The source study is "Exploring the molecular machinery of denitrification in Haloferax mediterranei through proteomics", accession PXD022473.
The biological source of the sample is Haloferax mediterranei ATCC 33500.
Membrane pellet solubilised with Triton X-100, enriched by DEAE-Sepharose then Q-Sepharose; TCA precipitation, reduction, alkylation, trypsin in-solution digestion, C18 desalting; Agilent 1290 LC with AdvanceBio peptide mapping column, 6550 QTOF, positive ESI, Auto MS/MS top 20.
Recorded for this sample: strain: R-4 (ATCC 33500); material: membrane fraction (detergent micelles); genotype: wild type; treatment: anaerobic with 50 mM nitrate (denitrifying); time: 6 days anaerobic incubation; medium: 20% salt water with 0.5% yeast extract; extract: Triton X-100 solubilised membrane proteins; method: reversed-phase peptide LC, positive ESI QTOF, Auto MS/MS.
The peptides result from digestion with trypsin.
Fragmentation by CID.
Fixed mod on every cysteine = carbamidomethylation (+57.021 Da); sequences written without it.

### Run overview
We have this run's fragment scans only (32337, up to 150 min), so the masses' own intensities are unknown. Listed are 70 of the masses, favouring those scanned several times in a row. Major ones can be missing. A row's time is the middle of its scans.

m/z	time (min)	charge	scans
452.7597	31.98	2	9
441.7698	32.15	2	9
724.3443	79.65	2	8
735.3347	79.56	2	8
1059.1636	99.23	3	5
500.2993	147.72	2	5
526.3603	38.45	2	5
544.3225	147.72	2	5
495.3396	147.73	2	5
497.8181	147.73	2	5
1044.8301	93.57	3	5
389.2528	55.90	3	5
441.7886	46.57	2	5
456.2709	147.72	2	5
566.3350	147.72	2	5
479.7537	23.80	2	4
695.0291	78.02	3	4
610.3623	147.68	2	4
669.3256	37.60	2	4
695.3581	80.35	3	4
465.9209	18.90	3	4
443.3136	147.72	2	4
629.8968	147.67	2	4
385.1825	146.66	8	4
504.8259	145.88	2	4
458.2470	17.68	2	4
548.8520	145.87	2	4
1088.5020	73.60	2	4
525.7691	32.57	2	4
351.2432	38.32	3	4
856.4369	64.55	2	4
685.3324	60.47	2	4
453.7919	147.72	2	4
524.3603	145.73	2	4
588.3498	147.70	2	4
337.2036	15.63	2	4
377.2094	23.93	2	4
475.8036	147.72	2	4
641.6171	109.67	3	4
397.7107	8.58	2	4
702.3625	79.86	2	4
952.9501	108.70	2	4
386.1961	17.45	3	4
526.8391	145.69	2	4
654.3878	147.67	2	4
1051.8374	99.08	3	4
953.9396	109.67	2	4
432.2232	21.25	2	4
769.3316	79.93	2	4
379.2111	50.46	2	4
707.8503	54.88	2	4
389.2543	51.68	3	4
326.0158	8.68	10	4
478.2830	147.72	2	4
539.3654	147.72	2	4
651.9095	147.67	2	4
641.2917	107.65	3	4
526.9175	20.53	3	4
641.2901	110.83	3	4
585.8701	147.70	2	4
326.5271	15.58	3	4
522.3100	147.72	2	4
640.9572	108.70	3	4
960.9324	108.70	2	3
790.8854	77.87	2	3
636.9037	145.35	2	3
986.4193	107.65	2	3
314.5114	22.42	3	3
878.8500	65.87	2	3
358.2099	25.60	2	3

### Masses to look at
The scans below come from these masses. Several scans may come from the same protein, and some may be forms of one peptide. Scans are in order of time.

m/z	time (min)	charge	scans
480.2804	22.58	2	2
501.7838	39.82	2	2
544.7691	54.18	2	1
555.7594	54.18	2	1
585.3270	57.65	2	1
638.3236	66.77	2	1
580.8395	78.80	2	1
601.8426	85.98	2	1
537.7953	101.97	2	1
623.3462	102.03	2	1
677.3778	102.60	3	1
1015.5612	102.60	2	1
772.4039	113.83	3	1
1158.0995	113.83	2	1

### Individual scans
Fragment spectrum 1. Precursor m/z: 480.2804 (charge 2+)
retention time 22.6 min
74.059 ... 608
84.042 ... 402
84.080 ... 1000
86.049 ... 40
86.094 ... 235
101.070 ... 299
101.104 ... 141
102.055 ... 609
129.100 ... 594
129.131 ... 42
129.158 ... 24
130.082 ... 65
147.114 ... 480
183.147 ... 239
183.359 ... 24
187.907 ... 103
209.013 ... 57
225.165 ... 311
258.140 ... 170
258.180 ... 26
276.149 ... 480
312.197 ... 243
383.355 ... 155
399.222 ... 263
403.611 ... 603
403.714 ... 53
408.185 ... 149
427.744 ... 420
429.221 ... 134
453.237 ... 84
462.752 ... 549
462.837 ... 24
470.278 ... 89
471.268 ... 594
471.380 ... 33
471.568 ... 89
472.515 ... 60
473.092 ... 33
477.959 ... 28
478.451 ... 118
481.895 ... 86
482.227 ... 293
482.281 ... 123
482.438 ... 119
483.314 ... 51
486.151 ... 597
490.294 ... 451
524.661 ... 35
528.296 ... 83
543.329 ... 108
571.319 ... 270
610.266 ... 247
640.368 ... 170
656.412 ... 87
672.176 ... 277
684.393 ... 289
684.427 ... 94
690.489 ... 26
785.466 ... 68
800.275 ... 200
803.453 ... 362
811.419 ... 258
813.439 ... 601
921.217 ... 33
Peak identities:
147.114  y(1) +K
490.294  y(4) +TLE
803.453  y(7) +LEA
470.278  b(4)
571.319  b(5) +T
684.393  b(6) +L
813.439  b(7) +E
258.140  y(2)-H2O
453.237  b(4)-NH3
543.329  a(5)
656.412  a(6)
471.268  precursor-H2O++
74.059  immonium T
84.080  immonium K-NH3
86.094  immonium L/I
102.055  immonium E
Proposed sequence: RLEATLEK
Reliability: very likely, 90%

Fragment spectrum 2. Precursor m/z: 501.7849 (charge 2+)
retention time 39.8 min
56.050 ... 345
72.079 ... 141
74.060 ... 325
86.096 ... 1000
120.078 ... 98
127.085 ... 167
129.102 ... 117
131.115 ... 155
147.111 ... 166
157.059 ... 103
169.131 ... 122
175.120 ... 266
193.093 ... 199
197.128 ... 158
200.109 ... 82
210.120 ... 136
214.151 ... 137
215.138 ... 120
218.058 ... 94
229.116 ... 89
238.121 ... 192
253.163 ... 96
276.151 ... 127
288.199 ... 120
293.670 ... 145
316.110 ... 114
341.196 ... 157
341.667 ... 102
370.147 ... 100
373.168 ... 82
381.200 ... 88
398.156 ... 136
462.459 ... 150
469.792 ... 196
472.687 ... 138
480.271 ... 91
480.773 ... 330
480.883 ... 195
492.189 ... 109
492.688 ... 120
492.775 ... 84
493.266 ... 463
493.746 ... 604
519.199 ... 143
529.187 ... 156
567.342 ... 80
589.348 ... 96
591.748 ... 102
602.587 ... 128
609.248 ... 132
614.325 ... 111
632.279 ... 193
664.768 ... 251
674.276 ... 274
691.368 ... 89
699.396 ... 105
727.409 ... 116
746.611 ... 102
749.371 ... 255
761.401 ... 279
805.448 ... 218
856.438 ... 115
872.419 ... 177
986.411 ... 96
Peak identities: no ion series assigned
Proposed sequence: not identified

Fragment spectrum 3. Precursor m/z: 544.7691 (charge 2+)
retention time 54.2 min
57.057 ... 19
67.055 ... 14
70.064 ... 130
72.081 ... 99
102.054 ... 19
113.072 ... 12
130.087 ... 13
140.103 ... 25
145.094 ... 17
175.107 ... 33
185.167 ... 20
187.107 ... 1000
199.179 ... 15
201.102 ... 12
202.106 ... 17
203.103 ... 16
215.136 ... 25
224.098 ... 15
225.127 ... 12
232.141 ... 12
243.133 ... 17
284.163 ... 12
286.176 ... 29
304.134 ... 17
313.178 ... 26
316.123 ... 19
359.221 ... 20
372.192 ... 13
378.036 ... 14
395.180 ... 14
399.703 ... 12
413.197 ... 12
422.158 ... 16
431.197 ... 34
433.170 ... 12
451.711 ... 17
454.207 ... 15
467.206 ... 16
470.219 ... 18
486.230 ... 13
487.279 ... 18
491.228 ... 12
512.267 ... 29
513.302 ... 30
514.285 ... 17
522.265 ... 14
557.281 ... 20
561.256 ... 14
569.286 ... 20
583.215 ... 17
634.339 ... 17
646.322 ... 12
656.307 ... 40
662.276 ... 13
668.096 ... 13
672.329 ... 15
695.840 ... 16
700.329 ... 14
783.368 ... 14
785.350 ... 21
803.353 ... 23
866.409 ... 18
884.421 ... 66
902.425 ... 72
Peak identities:
187.107  y(2) +PA
286.176  y(3) +V
514.285  y(5) +VE
203.103  b(2) +TT
803.353  b(8)
902.425  b(9) +V
656.307  b(7)-H2O
785.350  b(8)-H2O
884.421  b(9)-H2O
175.107  a(2)
512.267  internal PSVEV
70.064  immonium P
72.081  immonium V
102.054  immonium E
Proposed sequence: TTMGPSVEVPA
Reliability: very likely, 90%

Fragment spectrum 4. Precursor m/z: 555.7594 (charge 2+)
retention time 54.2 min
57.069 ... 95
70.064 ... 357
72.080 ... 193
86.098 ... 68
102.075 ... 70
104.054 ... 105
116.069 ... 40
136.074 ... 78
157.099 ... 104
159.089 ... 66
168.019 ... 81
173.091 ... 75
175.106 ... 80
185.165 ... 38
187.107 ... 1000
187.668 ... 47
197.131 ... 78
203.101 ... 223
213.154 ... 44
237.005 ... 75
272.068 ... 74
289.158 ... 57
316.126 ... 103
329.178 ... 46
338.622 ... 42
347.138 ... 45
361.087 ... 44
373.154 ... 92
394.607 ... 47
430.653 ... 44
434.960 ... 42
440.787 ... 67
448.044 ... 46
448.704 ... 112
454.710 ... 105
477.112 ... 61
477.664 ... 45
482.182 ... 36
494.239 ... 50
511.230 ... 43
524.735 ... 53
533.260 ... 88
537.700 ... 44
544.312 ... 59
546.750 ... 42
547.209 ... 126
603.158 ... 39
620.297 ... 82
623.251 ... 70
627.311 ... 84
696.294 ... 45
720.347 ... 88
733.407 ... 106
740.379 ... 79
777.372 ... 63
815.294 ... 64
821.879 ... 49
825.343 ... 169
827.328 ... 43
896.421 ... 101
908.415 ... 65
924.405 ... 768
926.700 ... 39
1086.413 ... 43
Relative to scan 3, this peptide measures about 21.98 Da heavier. The peaks in common include scan 3's b(2) and y(2). Moved by the same mass: scan 3's b(8) to 825.343, b(9) to 924.405.
Peak identities:
187.107  y(2) +PA
720.347  y(7)
777.372  y(8) +G
908.415  y(9) +M
203.101  b(2) +TT
825.343  b(8)
924.405  b(9) +V
316.126  b(3)-H2O
373.154  b(4)-H2O
175.106  a(2)
546.750  precursor-H2O++
70.064  immonium P
72.080  immonium V
104.054  immonium M
Proposed sequence: TTMGPSVEVPA, carrying a sodium ion in place of a proton (+21.982 Da) at an undetermined site
Reliability: very likely, 90%

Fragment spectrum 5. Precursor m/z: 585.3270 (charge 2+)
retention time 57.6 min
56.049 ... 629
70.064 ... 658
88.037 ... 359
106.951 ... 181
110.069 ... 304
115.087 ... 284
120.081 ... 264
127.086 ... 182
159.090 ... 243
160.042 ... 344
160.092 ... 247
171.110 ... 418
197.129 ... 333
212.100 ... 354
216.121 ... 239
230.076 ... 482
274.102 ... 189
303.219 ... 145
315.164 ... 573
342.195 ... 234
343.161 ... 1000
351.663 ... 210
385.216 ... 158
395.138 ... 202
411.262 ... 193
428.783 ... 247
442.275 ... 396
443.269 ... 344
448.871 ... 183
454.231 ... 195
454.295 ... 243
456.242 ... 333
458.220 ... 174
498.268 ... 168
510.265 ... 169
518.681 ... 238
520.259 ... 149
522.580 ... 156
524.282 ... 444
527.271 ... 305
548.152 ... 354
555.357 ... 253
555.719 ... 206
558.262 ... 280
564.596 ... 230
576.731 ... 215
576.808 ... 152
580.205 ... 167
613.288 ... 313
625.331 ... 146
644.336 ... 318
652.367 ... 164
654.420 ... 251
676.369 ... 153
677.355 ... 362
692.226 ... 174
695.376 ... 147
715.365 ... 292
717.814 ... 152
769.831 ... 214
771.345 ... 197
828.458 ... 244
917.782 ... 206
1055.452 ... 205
Peak identities:
442.275  y(4)
555.357  y(5) +I
654.420  y(6) +V
274.102  b(3) +ASD
576.808  precursor-NH3++
70.064  immonium P
Proposed sequence: ASDLEVIAPVR
Reliability: toss-up, 40%
Also possible: something unlisted (toss-up, 60%)

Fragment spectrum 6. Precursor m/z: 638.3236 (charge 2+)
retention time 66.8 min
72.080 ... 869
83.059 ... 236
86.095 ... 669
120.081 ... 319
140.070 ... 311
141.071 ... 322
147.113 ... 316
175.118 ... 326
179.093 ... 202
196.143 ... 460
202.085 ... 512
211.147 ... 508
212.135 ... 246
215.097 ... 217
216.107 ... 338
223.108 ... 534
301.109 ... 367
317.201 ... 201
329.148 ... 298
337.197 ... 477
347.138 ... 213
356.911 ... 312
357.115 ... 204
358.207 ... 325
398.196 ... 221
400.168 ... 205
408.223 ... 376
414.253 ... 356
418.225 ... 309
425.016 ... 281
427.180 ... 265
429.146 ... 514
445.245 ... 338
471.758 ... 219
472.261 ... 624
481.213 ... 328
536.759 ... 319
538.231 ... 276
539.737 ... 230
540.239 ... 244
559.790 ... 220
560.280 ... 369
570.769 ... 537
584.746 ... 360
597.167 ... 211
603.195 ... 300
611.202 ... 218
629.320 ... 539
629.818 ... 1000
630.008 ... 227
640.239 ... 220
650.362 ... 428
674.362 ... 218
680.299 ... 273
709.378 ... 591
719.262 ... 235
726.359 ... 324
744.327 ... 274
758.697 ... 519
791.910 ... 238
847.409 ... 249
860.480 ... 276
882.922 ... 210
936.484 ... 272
Peak identities: no ion series assigned
Proposed sequence: none found

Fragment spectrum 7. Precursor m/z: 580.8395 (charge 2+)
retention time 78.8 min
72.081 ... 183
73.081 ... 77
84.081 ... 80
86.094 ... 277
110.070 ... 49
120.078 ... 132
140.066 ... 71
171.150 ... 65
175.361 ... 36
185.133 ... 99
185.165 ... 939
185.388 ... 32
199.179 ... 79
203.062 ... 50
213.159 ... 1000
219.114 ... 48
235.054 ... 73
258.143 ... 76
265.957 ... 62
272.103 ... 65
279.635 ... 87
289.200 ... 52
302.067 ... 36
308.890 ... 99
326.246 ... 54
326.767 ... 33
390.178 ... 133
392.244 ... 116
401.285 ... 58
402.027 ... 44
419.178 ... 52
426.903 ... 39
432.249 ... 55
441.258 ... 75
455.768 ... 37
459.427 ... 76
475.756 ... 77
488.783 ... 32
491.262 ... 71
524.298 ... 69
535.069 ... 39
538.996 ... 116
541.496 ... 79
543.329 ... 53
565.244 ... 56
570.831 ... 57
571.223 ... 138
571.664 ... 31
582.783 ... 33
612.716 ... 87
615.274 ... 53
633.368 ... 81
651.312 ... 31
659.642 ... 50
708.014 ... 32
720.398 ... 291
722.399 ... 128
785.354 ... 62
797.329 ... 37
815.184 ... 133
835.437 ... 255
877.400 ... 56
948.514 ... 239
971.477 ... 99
Peak identities:
401.285  y(3) +LLR
633.368  y(5) +TM
720.398  y(6) +S
835.437  y(7) +D
948.514  y(8) +I
524.298  y(9)++ +V
213.159  b(2) +LV
326.246  b(3) +I
185.165  a(2)
72.081  immonium V
86.094  immonium L/I
Proposed sequence: LVIDSTMLLR
Reliability: near certain, 99%

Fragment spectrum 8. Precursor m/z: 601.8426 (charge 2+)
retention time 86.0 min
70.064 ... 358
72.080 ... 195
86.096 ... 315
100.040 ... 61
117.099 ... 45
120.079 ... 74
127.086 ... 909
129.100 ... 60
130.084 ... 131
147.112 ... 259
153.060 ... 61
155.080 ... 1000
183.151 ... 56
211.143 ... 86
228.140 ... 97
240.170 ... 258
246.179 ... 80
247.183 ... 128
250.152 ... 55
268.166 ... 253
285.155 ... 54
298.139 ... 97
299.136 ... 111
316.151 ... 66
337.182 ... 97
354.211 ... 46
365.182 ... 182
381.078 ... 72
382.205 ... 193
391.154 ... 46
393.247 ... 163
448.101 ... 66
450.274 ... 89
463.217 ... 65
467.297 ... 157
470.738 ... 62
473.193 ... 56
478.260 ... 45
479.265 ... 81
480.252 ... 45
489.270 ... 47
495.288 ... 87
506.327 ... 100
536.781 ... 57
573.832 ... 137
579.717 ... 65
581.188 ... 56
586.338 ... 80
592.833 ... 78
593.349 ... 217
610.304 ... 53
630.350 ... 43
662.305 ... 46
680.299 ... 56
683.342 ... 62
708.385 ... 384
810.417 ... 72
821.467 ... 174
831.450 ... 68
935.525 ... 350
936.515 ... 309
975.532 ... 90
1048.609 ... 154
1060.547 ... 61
Peak identities:
147.112  y(1) +K
246.179  y(2) +V
393.247  y(3) +F
506.327  y(4) +I
708.385  y(6) +DS
821.467  y(7) +I
935.525  y(8) +N
1048.609  y(9) +L
155.080  b(2) +GP
268.166  b(3) +L
382.205  b(4) +N
495.288  b(5) +I
610.304  b(6) +D
810.417  b(8) +SI
129.100  y(1)-H2O
130.084  y(1)-NH3
250.152  b(3)-H2O
365.182  b(4)-NH3
478.260  b(5)-NH3
127.086  a(2)
240.170  a(3)
354.211  a(4)
467.297  a(5)
592.833  precursor-H2O++
211.143  internal PL
463.217  internal DSIF
70.064  immonium P
72.080  immonium V
86.096  immonium L/I
120.079  immonium F
Proposed sequence: GPLNIDSIFVK
Reliability: near certain, 99%

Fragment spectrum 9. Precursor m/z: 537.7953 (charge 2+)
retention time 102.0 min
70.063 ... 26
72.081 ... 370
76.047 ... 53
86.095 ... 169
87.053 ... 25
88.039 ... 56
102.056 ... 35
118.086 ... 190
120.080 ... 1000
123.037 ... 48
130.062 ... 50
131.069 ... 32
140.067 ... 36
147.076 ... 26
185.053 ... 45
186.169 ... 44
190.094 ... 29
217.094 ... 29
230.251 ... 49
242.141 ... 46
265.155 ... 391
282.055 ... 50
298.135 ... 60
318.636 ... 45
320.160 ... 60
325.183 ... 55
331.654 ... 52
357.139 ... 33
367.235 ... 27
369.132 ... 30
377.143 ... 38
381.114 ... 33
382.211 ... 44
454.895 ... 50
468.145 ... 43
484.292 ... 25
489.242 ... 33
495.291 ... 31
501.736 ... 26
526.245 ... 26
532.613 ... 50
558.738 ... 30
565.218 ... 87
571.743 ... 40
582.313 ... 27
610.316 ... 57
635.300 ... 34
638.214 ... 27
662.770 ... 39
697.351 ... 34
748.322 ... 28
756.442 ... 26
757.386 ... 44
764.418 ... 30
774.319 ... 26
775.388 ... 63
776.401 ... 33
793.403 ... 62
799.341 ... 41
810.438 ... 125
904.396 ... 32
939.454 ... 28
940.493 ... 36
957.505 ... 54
Compared with scan 8, this peptide measures about 128.09 Da lighter. Shared peaks include scan 8's b(4), b(5) and b(6). Moved by the same mass: that scan's y(2) to 118.086 (y(1) here), y(3) to 265.155 (y(2) here).
Peak identities:
118.086  y(1) +V
265.155  y(2) +F
382.211  b(4)
495.291  b(5) +I
610.316  b(6) +D
697.351  b(7) +S
810.438  b(8) +I
957.505  b(9) +F
793.403  b(8)-NH3
940.493  b(9)-NH3
70.063  immonium P
72.081  immonium V
86.095  immonium L/I
88.039  immonium D
120.080  immonium F
Proposed sequence: GPLNIDSIFV
Reliability: near certain, 99%

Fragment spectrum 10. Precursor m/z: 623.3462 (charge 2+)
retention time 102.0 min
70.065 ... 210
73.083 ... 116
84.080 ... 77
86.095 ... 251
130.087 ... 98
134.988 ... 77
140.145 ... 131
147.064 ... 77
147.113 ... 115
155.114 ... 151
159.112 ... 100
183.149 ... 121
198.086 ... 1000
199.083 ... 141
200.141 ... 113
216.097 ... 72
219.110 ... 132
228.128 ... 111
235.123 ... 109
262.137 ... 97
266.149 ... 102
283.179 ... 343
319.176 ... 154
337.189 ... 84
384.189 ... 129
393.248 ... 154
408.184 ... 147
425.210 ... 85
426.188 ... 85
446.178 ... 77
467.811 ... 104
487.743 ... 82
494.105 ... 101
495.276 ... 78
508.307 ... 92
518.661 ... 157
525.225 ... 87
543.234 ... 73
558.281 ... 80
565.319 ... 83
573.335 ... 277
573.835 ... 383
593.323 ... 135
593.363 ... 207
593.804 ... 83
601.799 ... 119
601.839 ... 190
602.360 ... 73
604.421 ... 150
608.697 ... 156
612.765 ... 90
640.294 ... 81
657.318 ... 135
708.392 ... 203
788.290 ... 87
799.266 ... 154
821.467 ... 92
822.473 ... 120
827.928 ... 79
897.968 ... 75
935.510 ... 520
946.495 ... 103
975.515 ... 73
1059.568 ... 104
Against scan 8, this peptide measures about 43.01 Da heavier. The peaks in common include scan 8's y(1), y(3), y(6), y(7) and y(8). Moved by the same mass: scan 8's b(2) to 198.086, b(4) to 425.210.
Peak identities:
147.113  y(1) +K
393.248  y(3) +FV
593.363  y(5) +SI
708.392  y(6) +D
821.467  y(7) +I
935.510  y(8) +N
573.335  y(10)++ +PL
198.086  b(2) +[Carbamyl]-GP
425.210  b(4) +LN
130.087  y(1)-NH3
408.184  b(4)-NH3
283.179  a(3)
70.065  immonium P
84.080  immonium K-NH3
86.095  immonium L/I
573.835  y(10)++ iso1
Proposed sequence: [Carbamyl]-GPLNIDSIFVK
Reliability: very likely, 85%
Also possible: something unlisted (long shot, 15%)

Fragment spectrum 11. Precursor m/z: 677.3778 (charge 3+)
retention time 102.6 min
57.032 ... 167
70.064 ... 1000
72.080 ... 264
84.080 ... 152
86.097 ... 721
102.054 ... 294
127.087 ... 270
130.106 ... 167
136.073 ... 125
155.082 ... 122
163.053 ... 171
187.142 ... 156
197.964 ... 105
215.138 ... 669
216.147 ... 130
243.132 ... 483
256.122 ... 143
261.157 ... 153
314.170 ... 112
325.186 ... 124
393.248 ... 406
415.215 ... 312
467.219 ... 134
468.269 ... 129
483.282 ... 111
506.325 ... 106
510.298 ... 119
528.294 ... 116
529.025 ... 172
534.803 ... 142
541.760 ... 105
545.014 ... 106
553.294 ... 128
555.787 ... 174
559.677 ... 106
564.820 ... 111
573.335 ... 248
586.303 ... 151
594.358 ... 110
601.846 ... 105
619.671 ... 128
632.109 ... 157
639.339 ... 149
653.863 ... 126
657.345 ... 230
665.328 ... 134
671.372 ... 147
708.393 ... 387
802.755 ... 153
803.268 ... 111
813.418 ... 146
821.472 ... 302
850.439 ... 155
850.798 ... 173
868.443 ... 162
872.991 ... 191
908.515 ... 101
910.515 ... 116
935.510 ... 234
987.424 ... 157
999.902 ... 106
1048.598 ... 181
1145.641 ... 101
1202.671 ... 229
Relative to scan 10, the neutral mass is about 784.43 Da heavier. Recurring here: scan 10's y(3), y(6), y(7), y(8) and y(10)++.
Peak identities:
393.248  y(3) +FVK
506.325  y(4) +I
708.393  y(6) +DS
821.472  y(7) +I
935.510  y(8) +N
468.269  y(8)++
1048.598  y(9) +L
1145.641  y(10) +P
573.335  y(10)++
1202.671  y(11) +G
601.846  y(11)++
243.132  b(2) +LE
314.170  b(3) +A
415.215  b(4) +T
528.294  b(5) +L
657.345  b(6) +E
564.820  y(10)-NH3++
510.298  b(5)-H2O
639.339  b(6)-H2O
868.443  b(8)-NH3
215.138  a(2)
671.372  precursor-H2O+++
127.087  internal GP-CO
155.082  internal GP
261.157  internal IF
325.186  internal PLN
553.294  internal PLNID
70.064  immonium P
72.080  immonium V
84.080  immonium K-NH3
86.097  immonium L/I
102.054  immonium E
Proposed sequence: LEATLEK[Carbamyl]GPLNIDSIFVK
Reliability: very likely, 90%

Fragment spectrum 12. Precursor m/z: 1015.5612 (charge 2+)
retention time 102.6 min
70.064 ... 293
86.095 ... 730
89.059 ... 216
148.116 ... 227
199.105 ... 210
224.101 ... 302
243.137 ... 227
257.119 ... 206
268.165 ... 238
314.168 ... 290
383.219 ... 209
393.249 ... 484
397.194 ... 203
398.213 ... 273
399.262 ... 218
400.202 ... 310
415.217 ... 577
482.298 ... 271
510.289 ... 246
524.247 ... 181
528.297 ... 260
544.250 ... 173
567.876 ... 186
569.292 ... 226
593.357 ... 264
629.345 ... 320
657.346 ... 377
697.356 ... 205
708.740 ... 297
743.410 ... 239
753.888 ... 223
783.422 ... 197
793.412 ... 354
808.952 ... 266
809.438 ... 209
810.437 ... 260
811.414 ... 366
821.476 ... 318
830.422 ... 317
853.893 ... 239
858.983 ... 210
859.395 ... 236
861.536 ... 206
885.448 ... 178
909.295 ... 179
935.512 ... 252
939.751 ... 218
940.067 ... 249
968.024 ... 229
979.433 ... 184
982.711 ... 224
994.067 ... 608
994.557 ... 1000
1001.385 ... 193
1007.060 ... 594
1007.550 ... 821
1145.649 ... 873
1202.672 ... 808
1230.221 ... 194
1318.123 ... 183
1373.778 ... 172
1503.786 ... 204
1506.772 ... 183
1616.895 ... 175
Same neutral mass as scan 11, in a different charge state and at about the same time. The peaks in common include that scan's b(4), b(5), b(6), y(3), y(7), y(8), y(10) and y(11).
Peak identities:
393.249  y(3) +FVK
593.357  y(5) +SI
821.476  y(7) +ID
935.512  y(8) +N
1145.649  y(10) +PL
1202.672  y(11) +G
1373.778  y(12) +K[Carbamyl]
858.983  y(15)++ +TLE
243.137  b(2) +LE
314.168  b(3) +A
415.217  b(4) +T
528.297  b(5) +L
657.346  b(6) +E
743.410  y(13)-NH3++
510.289  b(5)-H2O
810.437  b(7)-H2O
811.414  b(7)-NH3
1506.772  b(14)-H2O
753.888  b(14)-H2O++
629.345  a(6)
1007.060  precursor-NH3++
268.165  internal GPL
70.064  immonium P
86.095  immonium L/I
Proposed sequence: LEATLEK[Carbamyl]GPLNIDSIFVK
Reliability: very likely, 90%

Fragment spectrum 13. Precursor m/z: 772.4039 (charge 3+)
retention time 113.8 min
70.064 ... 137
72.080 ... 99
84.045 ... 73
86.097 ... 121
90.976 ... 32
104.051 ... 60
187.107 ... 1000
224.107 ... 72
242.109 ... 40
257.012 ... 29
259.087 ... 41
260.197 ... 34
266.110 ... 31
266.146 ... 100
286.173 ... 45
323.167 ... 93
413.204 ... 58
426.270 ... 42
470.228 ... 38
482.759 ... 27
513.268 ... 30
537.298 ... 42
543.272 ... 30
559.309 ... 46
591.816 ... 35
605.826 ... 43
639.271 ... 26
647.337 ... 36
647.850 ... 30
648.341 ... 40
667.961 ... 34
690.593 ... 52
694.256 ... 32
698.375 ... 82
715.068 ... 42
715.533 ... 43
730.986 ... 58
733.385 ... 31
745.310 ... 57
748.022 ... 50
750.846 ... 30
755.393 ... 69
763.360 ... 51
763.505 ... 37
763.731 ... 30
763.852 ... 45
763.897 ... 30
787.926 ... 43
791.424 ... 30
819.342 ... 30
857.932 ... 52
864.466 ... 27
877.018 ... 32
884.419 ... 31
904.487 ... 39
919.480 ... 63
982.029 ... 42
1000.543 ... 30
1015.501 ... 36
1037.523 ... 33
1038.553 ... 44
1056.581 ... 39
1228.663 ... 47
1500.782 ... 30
Peak identities:
187.107  y(2) +PA
286.173  y(3) +V
698.375  y(7)
755.393  y(8) +G
1056.581  b(10)
857.932  b(16)++
1015.501  b(19)++ +SVE
1038.553  b(10)-H2O
605.826  b(11)-NH3++
413.204  internal PSVE
70.064  immonium P
72.080  immonium V
84.045  immonium E-H2O
86.097  immonium L/I
104.051  immonium M
Proposed sequence: GPLNIDSIFVK[Carbamyl]TTMGPSVEVPA
Reliability: long shot, 30%
Also possible: [Carbamyl]-GPLNIDSIFVKTTMGPSVEVPA (long shot, 5%); something unlisted (likely, 65%)

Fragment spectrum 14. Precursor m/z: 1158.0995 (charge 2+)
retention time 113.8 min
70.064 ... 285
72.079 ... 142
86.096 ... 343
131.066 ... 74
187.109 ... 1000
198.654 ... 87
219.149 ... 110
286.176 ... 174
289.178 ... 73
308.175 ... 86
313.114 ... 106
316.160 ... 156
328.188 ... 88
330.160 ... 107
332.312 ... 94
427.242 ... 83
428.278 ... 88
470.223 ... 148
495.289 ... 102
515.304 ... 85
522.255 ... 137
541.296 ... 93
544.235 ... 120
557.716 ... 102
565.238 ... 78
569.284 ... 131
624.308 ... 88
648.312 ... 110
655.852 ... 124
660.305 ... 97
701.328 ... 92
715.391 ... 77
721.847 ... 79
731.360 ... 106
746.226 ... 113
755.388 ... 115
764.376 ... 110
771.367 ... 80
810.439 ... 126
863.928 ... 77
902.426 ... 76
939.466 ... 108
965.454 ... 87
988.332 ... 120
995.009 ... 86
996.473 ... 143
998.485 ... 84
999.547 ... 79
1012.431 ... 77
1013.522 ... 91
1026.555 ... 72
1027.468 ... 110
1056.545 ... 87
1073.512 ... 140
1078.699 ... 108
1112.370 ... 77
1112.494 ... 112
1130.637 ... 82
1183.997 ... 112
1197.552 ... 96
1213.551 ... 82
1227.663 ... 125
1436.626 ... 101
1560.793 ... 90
Peak identities:
187.109  y(2) +PA
286.176  y(3) +V
755.388  y(8)
495.289  b(5)
810.439  b(8) +DSI
1227.663  b(11) +FVK[Carbamyl]
715.391  b(13)++ +TT
1560.793  b(14) +M
655.852  b(12)-H2O++
1056.545  b(20)-NH3++
328.188  internal VEV
70.064  immonium P
72.079  immonium V
86.096  immonium L/I
Proposed sequence: GPLNIDSIFVK[Carbamyl]TTMGPSVEVPA
Reliability: toss-up, 40%
Also possible: something unlisted (toss-up, 60%)

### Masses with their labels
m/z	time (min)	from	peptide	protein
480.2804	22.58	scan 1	RLEATLEK	rpl1P
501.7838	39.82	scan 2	unknown	-
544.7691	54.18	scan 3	TTMGPSVEVPA	rpl1P
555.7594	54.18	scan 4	TTMGPSVEVPA, carrying a sodium ion in place of a proton (+21.982 Da) at an undetermined site	rpl1P
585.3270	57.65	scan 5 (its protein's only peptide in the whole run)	ASDLEVIAPVR (only a guess)	argG, if the peptide is right (rests on one peptide)
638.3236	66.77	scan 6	unknown	-
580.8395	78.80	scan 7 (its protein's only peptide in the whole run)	LVIDSTMLLR	rad55 (rests on one peptide)
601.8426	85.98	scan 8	GPLNIDSIFVK	rpl1P
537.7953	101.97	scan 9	GPLNIDSIFV	rpl1P
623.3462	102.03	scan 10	[Carbamyl]-GPLNIDSIFVK	rpl1P
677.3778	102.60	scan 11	LEATLEK[Carbamyl]GPLNIDSIFVK	rpl1P
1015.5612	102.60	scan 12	LEATLEK[Carbamyl]GPLNIDSIFVK	rpl1P
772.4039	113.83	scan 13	GPLNIDSIFVK[Carbamyl]TTMGPSVEVPA (only a guess)	rpl1P, if the peptide is right
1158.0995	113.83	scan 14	GPLNIDSIFVK[Carbamyl]TTMGPSVEVPA (only a guess)	rpl1P, if the peptide is right

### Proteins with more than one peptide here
- Scans 1, 3, 4, 8, 9, 10, 11 and 12: 5 peptides of Large ribosomal subunit protein uL1 (rpl1P, I3R885). These scans cover residues 183-212 of its 212 residues. Scans 13 and 14 may belong here too.